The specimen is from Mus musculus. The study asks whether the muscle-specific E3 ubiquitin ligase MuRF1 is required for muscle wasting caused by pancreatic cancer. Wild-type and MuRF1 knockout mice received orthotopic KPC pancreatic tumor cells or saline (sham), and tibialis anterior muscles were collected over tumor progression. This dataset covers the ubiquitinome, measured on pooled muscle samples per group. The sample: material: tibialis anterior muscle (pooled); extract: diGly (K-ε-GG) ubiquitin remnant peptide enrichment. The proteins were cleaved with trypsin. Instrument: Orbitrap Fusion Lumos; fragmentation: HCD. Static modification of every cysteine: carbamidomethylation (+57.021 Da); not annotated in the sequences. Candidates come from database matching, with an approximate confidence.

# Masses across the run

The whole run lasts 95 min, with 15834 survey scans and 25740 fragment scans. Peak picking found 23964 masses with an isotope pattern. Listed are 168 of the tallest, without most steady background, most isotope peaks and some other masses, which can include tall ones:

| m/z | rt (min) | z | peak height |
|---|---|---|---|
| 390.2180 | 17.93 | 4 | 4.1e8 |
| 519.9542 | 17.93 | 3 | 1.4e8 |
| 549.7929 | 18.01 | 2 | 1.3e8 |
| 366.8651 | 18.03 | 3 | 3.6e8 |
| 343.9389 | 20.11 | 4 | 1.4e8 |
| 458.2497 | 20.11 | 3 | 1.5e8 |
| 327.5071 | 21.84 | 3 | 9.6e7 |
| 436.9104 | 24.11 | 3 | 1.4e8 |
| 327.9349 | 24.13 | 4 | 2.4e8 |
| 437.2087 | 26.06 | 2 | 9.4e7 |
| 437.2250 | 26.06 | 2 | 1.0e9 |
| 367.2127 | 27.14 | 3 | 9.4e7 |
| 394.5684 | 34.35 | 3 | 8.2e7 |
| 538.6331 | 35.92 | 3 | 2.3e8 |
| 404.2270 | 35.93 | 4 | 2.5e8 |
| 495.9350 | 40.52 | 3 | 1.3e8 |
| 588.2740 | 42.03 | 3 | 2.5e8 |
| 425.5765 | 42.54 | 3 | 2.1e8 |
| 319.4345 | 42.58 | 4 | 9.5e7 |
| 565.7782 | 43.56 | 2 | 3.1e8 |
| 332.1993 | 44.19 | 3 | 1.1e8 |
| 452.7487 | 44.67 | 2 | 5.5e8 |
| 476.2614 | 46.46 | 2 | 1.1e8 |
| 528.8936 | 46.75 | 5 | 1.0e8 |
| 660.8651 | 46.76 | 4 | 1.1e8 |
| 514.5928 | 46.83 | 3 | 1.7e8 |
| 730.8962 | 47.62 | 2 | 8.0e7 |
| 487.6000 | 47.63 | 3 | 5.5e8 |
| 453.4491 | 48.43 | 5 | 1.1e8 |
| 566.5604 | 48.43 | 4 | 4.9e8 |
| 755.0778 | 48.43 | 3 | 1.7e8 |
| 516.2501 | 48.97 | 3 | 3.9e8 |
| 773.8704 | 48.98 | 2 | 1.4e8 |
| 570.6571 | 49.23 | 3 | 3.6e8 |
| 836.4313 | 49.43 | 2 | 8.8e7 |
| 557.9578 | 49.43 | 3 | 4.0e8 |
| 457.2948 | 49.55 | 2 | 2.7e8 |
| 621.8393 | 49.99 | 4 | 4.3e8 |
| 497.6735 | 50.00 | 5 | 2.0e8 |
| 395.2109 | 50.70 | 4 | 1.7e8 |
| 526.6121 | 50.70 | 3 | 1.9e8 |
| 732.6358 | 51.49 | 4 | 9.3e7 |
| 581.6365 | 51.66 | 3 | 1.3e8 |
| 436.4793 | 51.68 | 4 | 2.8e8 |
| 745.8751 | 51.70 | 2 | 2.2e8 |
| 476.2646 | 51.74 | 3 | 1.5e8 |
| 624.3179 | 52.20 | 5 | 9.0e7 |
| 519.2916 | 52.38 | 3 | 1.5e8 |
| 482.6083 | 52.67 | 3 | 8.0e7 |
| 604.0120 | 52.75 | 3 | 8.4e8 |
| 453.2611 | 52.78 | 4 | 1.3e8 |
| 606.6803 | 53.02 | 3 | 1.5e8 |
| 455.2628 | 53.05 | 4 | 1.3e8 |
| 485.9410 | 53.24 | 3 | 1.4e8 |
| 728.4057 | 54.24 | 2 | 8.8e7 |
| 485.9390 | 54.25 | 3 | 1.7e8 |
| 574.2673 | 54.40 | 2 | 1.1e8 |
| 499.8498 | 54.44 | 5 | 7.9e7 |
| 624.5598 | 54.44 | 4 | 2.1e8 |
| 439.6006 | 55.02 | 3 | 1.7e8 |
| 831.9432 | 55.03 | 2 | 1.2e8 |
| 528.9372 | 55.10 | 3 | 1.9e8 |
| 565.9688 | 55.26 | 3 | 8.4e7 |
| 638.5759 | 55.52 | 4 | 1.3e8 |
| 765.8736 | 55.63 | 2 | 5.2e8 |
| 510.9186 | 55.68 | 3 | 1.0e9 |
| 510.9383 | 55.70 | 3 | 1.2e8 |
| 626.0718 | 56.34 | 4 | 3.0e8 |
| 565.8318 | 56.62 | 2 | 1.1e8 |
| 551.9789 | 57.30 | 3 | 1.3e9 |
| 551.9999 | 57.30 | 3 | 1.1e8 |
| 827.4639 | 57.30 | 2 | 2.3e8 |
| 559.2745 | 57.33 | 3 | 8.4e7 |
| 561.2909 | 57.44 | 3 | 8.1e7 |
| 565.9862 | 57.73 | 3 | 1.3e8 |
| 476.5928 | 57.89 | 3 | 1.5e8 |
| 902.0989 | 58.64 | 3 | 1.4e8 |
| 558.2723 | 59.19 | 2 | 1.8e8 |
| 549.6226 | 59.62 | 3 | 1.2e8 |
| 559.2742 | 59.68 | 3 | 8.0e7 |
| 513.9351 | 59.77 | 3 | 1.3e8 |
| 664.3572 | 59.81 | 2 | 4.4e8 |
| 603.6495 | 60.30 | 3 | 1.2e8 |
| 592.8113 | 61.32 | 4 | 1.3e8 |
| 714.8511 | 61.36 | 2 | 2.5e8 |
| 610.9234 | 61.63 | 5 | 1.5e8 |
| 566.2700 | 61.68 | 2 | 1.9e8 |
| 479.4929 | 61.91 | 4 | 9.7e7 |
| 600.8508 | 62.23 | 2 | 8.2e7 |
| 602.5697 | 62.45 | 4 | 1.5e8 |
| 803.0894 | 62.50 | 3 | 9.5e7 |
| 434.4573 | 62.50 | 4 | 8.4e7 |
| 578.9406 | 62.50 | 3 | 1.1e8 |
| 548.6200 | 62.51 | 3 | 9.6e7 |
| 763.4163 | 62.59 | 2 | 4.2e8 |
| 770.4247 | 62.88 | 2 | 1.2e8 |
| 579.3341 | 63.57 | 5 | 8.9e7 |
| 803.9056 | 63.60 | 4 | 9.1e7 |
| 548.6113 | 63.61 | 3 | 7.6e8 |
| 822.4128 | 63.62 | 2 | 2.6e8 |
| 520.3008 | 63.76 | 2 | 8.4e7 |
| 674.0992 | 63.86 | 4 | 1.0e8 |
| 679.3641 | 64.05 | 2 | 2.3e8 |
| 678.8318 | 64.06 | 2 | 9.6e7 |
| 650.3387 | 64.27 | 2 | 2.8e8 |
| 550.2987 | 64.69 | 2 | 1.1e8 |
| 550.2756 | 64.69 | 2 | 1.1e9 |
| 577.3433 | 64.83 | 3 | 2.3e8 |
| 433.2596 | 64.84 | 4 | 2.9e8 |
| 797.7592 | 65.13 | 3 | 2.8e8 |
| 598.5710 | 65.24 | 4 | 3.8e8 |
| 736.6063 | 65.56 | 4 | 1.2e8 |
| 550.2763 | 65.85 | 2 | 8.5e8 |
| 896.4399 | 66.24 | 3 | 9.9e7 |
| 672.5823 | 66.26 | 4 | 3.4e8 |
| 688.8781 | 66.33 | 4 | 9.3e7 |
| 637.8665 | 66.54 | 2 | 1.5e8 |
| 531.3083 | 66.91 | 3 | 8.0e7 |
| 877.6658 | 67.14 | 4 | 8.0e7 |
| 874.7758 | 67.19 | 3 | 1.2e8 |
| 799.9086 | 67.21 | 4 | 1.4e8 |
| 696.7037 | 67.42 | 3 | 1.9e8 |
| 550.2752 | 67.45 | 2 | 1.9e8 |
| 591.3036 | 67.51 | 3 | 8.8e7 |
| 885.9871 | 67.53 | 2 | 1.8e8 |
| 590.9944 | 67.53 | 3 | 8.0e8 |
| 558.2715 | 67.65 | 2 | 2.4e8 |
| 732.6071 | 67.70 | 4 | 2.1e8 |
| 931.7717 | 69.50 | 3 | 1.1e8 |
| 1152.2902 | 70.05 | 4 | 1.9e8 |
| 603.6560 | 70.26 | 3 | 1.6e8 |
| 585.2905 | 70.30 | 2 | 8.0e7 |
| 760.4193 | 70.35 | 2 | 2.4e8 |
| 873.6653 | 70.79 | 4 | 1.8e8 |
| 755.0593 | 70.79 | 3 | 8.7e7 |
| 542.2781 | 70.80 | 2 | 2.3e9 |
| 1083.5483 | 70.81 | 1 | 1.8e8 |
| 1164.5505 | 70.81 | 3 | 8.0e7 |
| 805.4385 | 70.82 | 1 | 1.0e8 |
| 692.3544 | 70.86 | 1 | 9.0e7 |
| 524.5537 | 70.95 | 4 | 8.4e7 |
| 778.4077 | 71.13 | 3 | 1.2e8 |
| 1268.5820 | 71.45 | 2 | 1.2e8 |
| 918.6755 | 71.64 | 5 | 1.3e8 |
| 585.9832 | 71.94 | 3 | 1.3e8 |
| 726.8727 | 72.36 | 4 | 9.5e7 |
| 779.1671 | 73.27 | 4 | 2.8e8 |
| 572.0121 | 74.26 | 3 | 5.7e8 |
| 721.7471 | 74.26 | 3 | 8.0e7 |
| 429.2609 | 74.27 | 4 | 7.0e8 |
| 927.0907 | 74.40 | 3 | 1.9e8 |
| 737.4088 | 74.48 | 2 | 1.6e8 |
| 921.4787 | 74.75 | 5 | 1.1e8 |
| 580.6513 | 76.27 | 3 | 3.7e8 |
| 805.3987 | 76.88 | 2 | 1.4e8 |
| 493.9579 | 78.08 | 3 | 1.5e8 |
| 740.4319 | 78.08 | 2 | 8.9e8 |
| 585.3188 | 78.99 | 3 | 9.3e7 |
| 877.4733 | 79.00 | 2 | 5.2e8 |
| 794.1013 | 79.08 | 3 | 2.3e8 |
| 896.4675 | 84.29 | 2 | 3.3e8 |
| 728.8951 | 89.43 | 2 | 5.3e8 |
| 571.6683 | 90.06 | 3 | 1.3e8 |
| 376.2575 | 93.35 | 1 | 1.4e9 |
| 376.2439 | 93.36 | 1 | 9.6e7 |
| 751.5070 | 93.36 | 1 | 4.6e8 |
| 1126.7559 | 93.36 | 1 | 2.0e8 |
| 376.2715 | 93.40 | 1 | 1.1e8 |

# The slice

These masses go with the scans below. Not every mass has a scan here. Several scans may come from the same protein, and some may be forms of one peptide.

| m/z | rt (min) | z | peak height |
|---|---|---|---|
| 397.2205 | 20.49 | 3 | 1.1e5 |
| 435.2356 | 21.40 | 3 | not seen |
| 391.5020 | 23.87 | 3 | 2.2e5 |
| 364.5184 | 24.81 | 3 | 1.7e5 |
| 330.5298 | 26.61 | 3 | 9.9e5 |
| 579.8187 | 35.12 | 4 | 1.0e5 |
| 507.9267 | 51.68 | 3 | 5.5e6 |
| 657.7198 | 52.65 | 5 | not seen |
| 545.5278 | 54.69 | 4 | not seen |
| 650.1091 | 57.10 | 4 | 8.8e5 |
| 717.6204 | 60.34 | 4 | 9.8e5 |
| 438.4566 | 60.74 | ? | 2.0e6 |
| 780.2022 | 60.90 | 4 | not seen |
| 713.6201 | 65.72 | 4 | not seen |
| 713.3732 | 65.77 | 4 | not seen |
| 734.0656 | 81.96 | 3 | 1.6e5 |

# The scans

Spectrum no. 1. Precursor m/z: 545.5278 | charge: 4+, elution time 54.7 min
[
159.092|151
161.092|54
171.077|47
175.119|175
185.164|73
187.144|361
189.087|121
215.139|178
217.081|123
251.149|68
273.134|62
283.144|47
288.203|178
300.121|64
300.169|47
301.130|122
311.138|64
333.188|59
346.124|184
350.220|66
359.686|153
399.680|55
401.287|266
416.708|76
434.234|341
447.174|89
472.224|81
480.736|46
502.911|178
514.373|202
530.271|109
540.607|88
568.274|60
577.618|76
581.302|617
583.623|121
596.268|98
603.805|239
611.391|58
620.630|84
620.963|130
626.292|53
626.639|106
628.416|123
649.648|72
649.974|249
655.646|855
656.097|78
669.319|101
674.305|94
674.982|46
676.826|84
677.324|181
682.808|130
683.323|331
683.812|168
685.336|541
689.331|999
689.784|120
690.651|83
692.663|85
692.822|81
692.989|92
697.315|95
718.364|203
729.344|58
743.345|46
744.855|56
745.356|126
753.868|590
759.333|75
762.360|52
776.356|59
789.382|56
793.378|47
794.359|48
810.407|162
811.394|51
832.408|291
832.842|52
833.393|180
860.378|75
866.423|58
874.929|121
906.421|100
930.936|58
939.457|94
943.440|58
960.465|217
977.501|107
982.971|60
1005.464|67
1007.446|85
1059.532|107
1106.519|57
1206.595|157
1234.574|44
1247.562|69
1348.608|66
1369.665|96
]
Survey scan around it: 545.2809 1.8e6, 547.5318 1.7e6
Marked peaks: 689.331: y16+++, 683.323: y11-NH3++, 401.287: y3, 514.373: y4, 288.203: y2, 175.119: y1, 159.092: Imm-W, 628.416: y5, 906.421: y14-H2O++, 674.305: b11-H2O++, 185.164: a2, 350.220: b3, 776.356: b12++, 611.391: y5-NH3, 626.292: b10++
Leading candidate: IVHHYFDHN[Deamidated]SNWNLLIR (toss-up) or IVHHYFDHNSNWNLLIR with an M+1 precursor (long shot) or IVHHYFDHNSN[Deamidated]WNLLIR (long shot)
From: Coiled-coil domain-containing protein 134 (Ccdc134, Q8C7V8)

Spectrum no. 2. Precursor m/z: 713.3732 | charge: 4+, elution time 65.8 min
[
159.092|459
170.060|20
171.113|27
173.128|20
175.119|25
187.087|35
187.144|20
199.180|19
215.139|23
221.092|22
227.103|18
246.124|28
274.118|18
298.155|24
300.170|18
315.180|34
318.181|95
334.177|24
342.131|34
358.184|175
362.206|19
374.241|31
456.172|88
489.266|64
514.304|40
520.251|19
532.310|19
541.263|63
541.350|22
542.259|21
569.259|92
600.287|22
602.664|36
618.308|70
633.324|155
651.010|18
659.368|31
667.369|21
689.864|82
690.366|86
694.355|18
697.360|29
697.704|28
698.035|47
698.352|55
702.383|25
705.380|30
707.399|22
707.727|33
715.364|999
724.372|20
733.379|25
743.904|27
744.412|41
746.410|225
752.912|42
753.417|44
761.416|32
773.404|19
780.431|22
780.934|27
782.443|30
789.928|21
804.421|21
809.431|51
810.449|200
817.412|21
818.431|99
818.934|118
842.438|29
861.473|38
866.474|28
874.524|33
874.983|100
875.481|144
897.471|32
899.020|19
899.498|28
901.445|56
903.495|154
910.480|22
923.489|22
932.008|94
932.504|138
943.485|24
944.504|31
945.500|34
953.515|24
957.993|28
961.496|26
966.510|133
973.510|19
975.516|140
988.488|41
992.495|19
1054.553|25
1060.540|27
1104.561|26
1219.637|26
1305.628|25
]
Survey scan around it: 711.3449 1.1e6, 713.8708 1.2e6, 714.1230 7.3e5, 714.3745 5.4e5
Marked peaks: 715.364: y6, 159.092: Imm-W, 358.184: y6++, 875.481: b16++ isotope, 975.516: b18++, 932.504: b17++ isotope, 966.510: b18-H2O++, 818.934: b15++ isotope, 874.983: b16++, 818.431: b15++, 318.181: b3, 932.008: b17++, 569.259: int. PEDNI, 456.172: int. PEDN, 618.308: y5, 489.266: y4, 901.445: y7, 809.431: b15-H2O++, 753.417: b14++ isotope, 752.912: b14++, 988.488: y8, 744.412: b14-NH3++, 514.304: b5-H2O, 342.131: int. PED, 897.471: b8, 374.241: y3, 782.443: b7, 697.360: y6-H2O, 246.124: int. SW-CO, 866.474: b16-NH3++, 743.904: b14-H2O++, 171.113: b2, 1219.637: b11, 702.383: b13++, 215.139: int. IT, 923.489: b17-NH3++, 187.144: int. IT-CO, 532.310: b5, 362.206: int. FIT, 227.103: int. PE, 274.118: int. SW, 300.170: b3-H2O
Leading candidate: GLFITIHDKGHIATMLNSWPEDNIK (near certain)
From: NADP-dependent malic enzyme, mitochondrial (Me3, Q8BMF3)

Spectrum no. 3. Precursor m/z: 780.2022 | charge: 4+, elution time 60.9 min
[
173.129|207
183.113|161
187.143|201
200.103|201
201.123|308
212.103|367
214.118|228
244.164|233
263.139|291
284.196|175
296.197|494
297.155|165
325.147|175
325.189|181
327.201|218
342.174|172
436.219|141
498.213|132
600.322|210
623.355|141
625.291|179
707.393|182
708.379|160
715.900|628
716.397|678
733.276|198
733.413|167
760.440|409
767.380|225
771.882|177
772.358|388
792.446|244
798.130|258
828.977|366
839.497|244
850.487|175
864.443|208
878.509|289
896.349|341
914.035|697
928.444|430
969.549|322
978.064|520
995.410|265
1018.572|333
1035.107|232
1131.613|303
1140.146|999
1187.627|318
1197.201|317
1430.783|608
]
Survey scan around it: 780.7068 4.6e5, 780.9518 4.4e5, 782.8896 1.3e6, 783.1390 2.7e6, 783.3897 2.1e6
Marked peaks: 1140.146: y19++, 914.035: y15++, 716.397: y6-NH3, 715.900: y11++, 1430.783: y11, 978.064: y16++, 296.197: b3-H2O, 760.440: y19+++, 212.103: int. PN, 828.977: y13++, 969.549: y16-NH3++, 1187.627: y9-H2O, 201.123: b2, 878.509: y14++, 798.130: y20+++, 839.497: b9, 244.164: y2, 214.118: int. GGV, 327.201: int. GGVL, 173.129: a2, 200.103: int. AQ, 707.393: y11-NH3++, 284.196: int. AVL, 342.174: int. QGGV, 733.413: y6, 183.113: b2-H2O, 623.355: int. PNIQAV
Leading candidate: VTIAQGGVLPNIQAVLLPKK[GG]TESHHKPK (long shot) or VTIAQGGVLPNIQAVLLPK[GG]KTESHHKPK (long shot) or VTIAQGGVLPNIQAVLLPKKTESHHK[GG]PK (long shot)
Positional isomers that this scan does not fully resolve.
From: Histone H2A type 1-F (Hist1h2af, Q8CGP5)

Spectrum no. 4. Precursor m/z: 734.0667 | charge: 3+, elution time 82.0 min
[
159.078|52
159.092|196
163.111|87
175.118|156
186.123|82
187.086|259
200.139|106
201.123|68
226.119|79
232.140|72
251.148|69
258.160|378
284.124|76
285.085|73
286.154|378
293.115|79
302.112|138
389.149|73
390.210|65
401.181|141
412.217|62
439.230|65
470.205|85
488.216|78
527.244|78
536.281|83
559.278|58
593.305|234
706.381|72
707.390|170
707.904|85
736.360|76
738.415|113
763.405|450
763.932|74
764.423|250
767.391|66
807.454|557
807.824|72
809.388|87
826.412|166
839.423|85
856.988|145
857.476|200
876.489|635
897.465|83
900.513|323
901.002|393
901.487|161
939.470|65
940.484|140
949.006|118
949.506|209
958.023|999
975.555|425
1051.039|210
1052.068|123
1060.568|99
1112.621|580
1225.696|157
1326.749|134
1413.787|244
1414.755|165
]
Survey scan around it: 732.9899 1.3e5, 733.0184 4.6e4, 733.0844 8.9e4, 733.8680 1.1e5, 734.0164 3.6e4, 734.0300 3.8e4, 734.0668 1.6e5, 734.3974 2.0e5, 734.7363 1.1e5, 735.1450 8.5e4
Marked peaks: 958.023: y18++, 876.489: y8, 1112.621: y10, 807.454: y15++, 763.405: y7, 975.555: y9, 286.154: b2, 258.160: a2, 900.513: y17++, 1413.787: y13, 593.305: y5, 1051.039: y19++, 949.506: y18-NH3++, 159.092: Imm-W, 707.390: y13++, 1225.696: y11, 175.118: y1, 856.988: y16++, 401.181: b3, 302.112: int. WD, 1326.749: y12, 949.006: y18-H2O++, 470.205: b4-H2O, 536.281: y4, 488.216: b4, 763.932: y14++, 706.381: y6, 251.148: int. LH, 201.123: int. SL, 439.230: int. STLH
Leading candidate: VWDSVSLSTLHVLGLGVFDR (near certain)
From: Echinoderm microtubule-associated protein-like 2 (Eml2, Q7TNG5)

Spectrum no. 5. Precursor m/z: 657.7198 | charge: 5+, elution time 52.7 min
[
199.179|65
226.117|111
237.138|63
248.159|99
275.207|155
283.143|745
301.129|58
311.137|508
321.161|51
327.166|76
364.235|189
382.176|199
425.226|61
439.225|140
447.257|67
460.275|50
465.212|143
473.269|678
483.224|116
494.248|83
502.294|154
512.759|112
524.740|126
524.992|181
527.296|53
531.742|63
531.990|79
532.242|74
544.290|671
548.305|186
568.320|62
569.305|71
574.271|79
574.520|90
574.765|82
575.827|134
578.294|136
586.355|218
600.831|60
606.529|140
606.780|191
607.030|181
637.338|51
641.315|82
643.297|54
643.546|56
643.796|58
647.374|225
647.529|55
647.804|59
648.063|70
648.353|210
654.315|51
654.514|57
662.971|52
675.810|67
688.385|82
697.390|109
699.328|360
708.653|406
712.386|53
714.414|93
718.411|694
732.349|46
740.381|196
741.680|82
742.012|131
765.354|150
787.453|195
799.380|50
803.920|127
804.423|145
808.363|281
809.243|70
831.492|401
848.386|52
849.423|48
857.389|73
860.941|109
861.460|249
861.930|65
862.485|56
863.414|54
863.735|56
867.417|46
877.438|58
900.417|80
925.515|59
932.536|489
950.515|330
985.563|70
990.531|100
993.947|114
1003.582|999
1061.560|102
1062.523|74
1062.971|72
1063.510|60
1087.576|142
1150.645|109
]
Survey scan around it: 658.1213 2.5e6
Marked peaks: 473.269: y4, 708.653: b16+++, 808.363: b19+++, 586.355: y5, 740.381: b6, 765.354: b18+++, 439.225: b7++, 742.012: b17+++ isotope, 993.947: b15++, 512.759: b8++, 697.390: y6-NH3, 1061.560: y9, 990.531: y8, 248.159: y2, 714.414: y6, 494.248: b4, 741.680: b17+++, 641.315: b5, 327.166: int. PQT, 857.389: b20+++, 569.305: b9++, 237.138: y4++, 877.438: b7, 712.386: a6, 662.971: b15+++, 321.161: b5++
Leading candidate: AREHFVHFLTQCHCYHVAEFQLPQTK with an M+1 precursor (near certain)
From: Immunoglobulin-binding protein 1 (Igbp1, Q61249)

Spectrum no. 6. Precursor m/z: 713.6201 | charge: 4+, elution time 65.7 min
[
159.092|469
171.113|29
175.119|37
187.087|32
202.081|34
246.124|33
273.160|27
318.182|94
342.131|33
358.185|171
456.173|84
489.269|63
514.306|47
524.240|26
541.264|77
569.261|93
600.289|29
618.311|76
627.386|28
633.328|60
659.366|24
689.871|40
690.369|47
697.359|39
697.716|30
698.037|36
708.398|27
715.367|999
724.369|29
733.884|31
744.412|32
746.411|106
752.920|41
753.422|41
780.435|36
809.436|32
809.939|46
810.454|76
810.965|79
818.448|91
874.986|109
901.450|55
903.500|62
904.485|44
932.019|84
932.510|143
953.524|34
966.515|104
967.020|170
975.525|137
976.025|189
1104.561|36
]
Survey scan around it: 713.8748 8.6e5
Marked peaks: 715.367: y6, 159.092: Imm-W, 976.025: b18++ isotope, 358.185: y6++, 967.020: b18-NH3++, 975.525: b18++, 874.986: b16++, 966.515: b18-H2O++, 318.182: b3, 569.261: int. PEDNI, 818.448: b15++, 932.019: b17++, 456.173: int. PEDN, 618.311: y5, 489.269: y4, 901.450: y7, 514.306: b5-H2O, 809.939: b15-NH3++, 753.422: b14++ isotope, 752.920: b14++, 697.359: y6-H2O, 342.131: int. PED, 744.412: b14-NH3++, 809.436: b15-H2O++, 171.113: b2, 627.386: b6-H2O
Leading candidate: GLFITIHDKGHIATMLNSWPEDNIK with an M+1 precursor (very likely)
From: NADP-dependent malic enzyme, mitochondrial (Me3, Q8BMF3)

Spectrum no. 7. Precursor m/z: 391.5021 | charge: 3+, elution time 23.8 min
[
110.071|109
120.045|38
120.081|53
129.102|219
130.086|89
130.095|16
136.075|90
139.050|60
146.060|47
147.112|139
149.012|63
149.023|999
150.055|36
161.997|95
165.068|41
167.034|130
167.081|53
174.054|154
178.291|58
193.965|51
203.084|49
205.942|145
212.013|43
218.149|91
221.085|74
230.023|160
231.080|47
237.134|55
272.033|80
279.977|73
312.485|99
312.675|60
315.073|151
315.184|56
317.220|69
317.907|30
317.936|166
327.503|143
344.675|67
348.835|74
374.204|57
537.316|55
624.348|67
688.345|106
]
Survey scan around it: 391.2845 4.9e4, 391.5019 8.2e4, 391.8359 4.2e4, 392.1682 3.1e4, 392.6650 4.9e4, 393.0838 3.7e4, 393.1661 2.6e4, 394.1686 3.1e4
Marked peaks: -
Leading candidate: none found

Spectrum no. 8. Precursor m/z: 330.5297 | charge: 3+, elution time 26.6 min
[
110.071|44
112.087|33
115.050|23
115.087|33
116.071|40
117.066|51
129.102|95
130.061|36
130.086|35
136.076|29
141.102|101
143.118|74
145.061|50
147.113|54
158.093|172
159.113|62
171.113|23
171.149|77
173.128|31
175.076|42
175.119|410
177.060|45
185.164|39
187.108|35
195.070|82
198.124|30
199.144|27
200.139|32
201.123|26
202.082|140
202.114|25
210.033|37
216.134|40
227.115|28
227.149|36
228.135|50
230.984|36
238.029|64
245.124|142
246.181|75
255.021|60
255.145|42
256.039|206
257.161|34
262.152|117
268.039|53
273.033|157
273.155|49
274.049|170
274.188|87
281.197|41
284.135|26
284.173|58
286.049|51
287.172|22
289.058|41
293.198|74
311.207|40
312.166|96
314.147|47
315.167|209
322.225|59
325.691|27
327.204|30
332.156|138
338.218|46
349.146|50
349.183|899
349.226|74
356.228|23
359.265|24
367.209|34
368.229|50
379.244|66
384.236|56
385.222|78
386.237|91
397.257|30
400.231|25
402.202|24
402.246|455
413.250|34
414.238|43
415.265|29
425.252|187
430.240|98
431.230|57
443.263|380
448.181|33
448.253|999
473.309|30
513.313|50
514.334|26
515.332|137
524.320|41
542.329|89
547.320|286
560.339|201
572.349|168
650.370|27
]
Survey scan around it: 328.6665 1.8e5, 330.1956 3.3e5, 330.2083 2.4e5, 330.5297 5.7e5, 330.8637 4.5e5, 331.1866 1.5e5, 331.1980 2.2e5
Marked peaks: 448.253: y4, 349.183: y3, 175.119: y1, 443.263: b3, 547.320: y5, 425.252: b3-H2O, 158.093: y1-NH3, 245.124: y2-NH3, 332.156: y3-NH3, 262.152: y2, 430.240: y4-H2O, 312.166: b2-H2O, 542.329: b4, 171.149: int. VV-CO, 159.113: int. VS-CO, 431.230: y4-NH3, 524.320: b4-H2O, 187.108: int. VS, 112.087: Imm-R-NH3, 173.128: int. SL-CO, 415.265: a3, 199.144: int. VV, 514.334: a4, 201.123: int. SL
Leading candidate: K[GG]SLVVSSR (near certain)
From: Coenzyme Q-binding protein COQ10 homolog B, mitochondrial (Coq10a, E9Q3H6)

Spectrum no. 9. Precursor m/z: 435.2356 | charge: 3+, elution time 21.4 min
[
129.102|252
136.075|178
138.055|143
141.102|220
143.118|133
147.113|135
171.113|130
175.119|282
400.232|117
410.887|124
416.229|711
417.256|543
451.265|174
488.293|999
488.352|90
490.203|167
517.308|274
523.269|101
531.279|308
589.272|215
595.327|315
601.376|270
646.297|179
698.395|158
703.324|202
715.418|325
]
Marked peaks: 488.293: y4, 417.256: y3, 715.418: y6, 531.279: y9++, 175.119: y1, 601.376: y5, 589.272: b4, 703.324: b5, 451.265: y8++, 490.203: b3, 698.395: y6-NH3, 400.232: y3-NH3
Leading candidate: K[GG]CSVNLANKR (near certain)
From: Four and a half LIM domains protein 1 (Fhl1, P97447)

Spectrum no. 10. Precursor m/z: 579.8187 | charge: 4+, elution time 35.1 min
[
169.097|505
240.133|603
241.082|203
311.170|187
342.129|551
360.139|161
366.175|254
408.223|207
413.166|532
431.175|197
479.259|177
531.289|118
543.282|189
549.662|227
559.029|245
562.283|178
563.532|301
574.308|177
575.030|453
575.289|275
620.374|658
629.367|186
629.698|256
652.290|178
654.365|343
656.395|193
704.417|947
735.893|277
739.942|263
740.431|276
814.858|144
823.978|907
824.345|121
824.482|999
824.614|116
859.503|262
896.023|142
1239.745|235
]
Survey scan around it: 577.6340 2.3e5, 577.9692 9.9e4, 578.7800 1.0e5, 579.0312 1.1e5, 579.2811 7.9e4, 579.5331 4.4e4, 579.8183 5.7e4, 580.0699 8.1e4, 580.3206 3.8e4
Marked peaks: 824.482: y15++ isotope, 704.417: y12++, 823.978: y15++, 620.374: y10++, 240.133: int. APA, 342.129: b3-H2O, 413.166: b4-H2O, 169.097: int. AP, 739.942: y13++, 859.503: y16++, 629.698: y18+++ isotope, 1239.745: y10, 549.662: y15+++, 408.223: int. PAAPA, 241.082: b2-H2O, 431.175: b4, 311.170: int. APAA, 629.367: y18+++, 652.290: b7-H2O, 479.259: int. PAAPAA, 360.139: b3
Leading candidate: [Acetyl]-SETAPAAPAAPAPAEKTPVK[GG]KK (toss-up) or [Acetyl]-SETAPAAPAAPAPAEKTPVKK[GG]K (long shot) or [Acetyl]-SETAPAAPAAPAPAEK[GG]TPVKKK (long shot)
Positional isomers that this scan does not fully resolve.
From: Histone H1.4 (H1-4, P43274)

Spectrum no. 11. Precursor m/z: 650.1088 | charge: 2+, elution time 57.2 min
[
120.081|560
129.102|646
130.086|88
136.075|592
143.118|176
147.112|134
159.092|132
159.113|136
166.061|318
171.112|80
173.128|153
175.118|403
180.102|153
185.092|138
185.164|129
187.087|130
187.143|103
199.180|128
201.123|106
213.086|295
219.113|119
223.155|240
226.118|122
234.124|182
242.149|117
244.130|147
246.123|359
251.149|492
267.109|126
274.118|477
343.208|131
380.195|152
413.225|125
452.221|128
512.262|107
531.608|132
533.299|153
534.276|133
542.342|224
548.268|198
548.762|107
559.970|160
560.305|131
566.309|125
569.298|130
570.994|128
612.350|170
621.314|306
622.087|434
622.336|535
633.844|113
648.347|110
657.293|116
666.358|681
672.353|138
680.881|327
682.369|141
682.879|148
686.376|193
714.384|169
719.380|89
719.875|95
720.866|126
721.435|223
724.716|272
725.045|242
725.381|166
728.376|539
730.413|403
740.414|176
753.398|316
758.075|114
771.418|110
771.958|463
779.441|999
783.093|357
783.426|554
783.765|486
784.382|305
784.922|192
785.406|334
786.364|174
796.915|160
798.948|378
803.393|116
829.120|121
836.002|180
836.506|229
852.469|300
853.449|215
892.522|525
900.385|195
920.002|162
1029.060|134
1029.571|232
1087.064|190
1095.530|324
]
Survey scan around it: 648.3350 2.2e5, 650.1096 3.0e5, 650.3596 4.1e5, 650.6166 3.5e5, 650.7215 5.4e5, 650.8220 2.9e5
Marked peaks: -
Leading candidate: not identified

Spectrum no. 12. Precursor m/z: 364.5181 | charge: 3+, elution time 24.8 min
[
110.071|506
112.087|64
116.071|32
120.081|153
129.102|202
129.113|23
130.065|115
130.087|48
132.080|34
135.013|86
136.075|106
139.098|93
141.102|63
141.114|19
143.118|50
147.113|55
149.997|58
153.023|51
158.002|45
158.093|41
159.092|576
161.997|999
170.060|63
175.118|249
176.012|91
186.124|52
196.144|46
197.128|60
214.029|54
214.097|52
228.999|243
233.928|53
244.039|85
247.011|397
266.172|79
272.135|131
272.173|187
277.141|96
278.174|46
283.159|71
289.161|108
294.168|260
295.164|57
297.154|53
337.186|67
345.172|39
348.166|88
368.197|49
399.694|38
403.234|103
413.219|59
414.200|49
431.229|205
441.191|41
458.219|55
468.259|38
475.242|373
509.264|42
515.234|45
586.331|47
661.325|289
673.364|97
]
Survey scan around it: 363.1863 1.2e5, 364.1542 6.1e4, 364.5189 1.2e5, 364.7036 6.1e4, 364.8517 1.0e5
Marked peaks: 159.092: Imm-W, 110.071: Imm-H, 475.242: y3, 661.325: y4, 294.168: b2, 175.118: y1, 431.229: b3, 272.135: y2-NH3, 289.161: y2, 403.234: a3, 277.141: b2-NH3, 266.172: a2, 112.087: Imm-R-NH3, 413.219: b3-H2O, 458.219: y3-NH3, 414.200: b3-NH3, 158.093: y1-NH3, 399.694: y5++, 129.113: a1
Leading candidate: RHHWWNR (near certain)
From: FUN14 domain-containing protein 1 (Fundc1, Q9DB70)

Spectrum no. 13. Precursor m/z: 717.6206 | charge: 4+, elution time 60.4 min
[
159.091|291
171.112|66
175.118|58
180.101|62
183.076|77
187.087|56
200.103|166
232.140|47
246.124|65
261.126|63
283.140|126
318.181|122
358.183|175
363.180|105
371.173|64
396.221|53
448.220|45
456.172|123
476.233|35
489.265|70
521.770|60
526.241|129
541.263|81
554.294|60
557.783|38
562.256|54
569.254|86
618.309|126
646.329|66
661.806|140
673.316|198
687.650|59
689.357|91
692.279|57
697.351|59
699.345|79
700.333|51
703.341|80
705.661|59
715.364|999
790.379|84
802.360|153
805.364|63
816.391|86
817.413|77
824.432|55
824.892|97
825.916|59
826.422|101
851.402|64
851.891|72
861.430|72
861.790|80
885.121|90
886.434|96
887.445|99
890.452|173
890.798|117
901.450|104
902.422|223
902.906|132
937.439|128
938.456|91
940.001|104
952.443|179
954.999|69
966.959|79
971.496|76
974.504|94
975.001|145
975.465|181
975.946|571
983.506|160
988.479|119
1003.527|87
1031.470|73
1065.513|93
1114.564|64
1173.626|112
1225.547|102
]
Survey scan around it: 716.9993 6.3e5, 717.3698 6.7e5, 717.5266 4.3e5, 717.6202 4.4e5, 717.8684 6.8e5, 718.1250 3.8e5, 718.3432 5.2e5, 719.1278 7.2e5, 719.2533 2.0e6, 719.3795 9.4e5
Marked peaks: 715.364: y6, 159.091: Imm-W, 673.316: y11-NH3++, 358.183: y6++, 983.506: b18++, 975.001: b18-NH3++, 618.309: y5, 456.172: int. PEDN, 318.181: b3, 988.479: y8, 901.450: y7, 940.001: b17++, 826.422: b15++, 974.504: b18-H2O++, 569.254: int. PEDNI, 489.265: y4, 171.112: b2, 371.173: int. SWP, 697.351: y6-H2O
Leading candidate: GLFITIHDKGHIATM[Oxidation]LNSWPEDNIK with an M+1 precursor (very likely)
From: NADP-dependent malic enzyme, mitochondrial (Me3, Q8BMF3)

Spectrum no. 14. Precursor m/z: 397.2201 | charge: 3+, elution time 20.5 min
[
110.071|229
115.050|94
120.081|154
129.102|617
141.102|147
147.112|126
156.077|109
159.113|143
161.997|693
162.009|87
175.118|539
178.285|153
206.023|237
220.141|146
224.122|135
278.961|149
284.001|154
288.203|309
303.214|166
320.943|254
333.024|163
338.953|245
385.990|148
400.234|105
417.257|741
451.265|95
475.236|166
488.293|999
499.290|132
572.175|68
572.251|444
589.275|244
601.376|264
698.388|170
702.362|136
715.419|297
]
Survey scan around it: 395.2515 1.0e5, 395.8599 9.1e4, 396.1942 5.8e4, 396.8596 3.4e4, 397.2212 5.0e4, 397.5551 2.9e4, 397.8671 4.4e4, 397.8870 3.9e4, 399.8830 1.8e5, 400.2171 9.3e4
Compared with scan 9, this peptide measures about 114.05 Da lighter. Recurring here: that scan's y1, y3, y4, y5, y6 and y8++. Shifted by that mass: scan 9's b4 to 475.236, b5 to 589.275.
Marked peaks: 488.293: y4, 417.257: y3, 175.118: y1, 572.251: b5-NH3, 715.419: y6, 601.376: y5, 589.275: b5, 698.388: y6-NH3, 303.214: y2, 475.236: b4, 702.362: b6, 400.234: y3-NH3, 451.265: y8++
Leading candidate: KCSVNLANKR (near certain)
From: Four and a half LIM domains protein 1 (Fhl1, P97447)

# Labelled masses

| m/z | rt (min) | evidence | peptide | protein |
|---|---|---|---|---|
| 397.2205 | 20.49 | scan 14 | KCSVNLANKR | Fhl1 |
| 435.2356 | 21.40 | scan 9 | K[GG]CSVNLANKR | Fhl1 |
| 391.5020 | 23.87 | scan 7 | unassigned | - |
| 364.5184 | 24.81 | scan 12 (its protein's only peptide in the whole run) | RHHWWNR | Fundc1 (rests on one peptide) |
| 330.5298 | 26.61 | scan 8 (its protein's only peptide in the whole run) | K[GG]SLVVSSR | Coq10a (rests on one peptide) |
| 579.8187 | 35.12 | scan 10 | [Acetyl]-SETAPAAPAAPAPAEKTPVK[GG]KK (site uncertain) | H1-4 |
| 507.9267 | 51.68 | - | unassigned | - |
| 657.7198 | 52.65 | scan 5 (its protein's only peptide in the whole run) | AREHFVHFLTQCHCYHVAEFQLPQTK with an M+1 precursor | Igbp1 (rests on one peptide) |
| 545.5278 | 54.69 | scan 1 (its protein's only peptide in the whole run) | IVHHYFDHN[Deamidated]SNWNLLIR (modification uncertain) | Ccdc134 (rests on one peptide) |
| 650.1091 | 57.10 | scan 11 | unassigned | - |
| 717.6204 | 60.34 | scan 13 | GLFITIHDKGHIATM[Oxidation]LNSWPEDNIK with an M+1 precursor | Me3 |
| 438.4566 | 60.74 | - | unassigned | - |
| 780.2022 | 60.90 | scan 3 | VTIAQGGVLPNIQAVLLPKK[GG]TESHHKPK (site uncertain) | Hist1h2af |
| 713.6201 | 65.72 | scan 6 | GLFITIHDKGHIATMLNSWPEDNIK with an M+1 precursor | Me3 |
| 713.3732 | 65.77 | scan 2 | GLFITIHDKGHIATMLNSWPEDNIK | Me3 |
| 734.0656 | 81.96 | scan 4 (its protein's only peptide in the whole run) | VWDSVSLSTLHVLGLGVFDR | Eml2 (rests on one peptide) |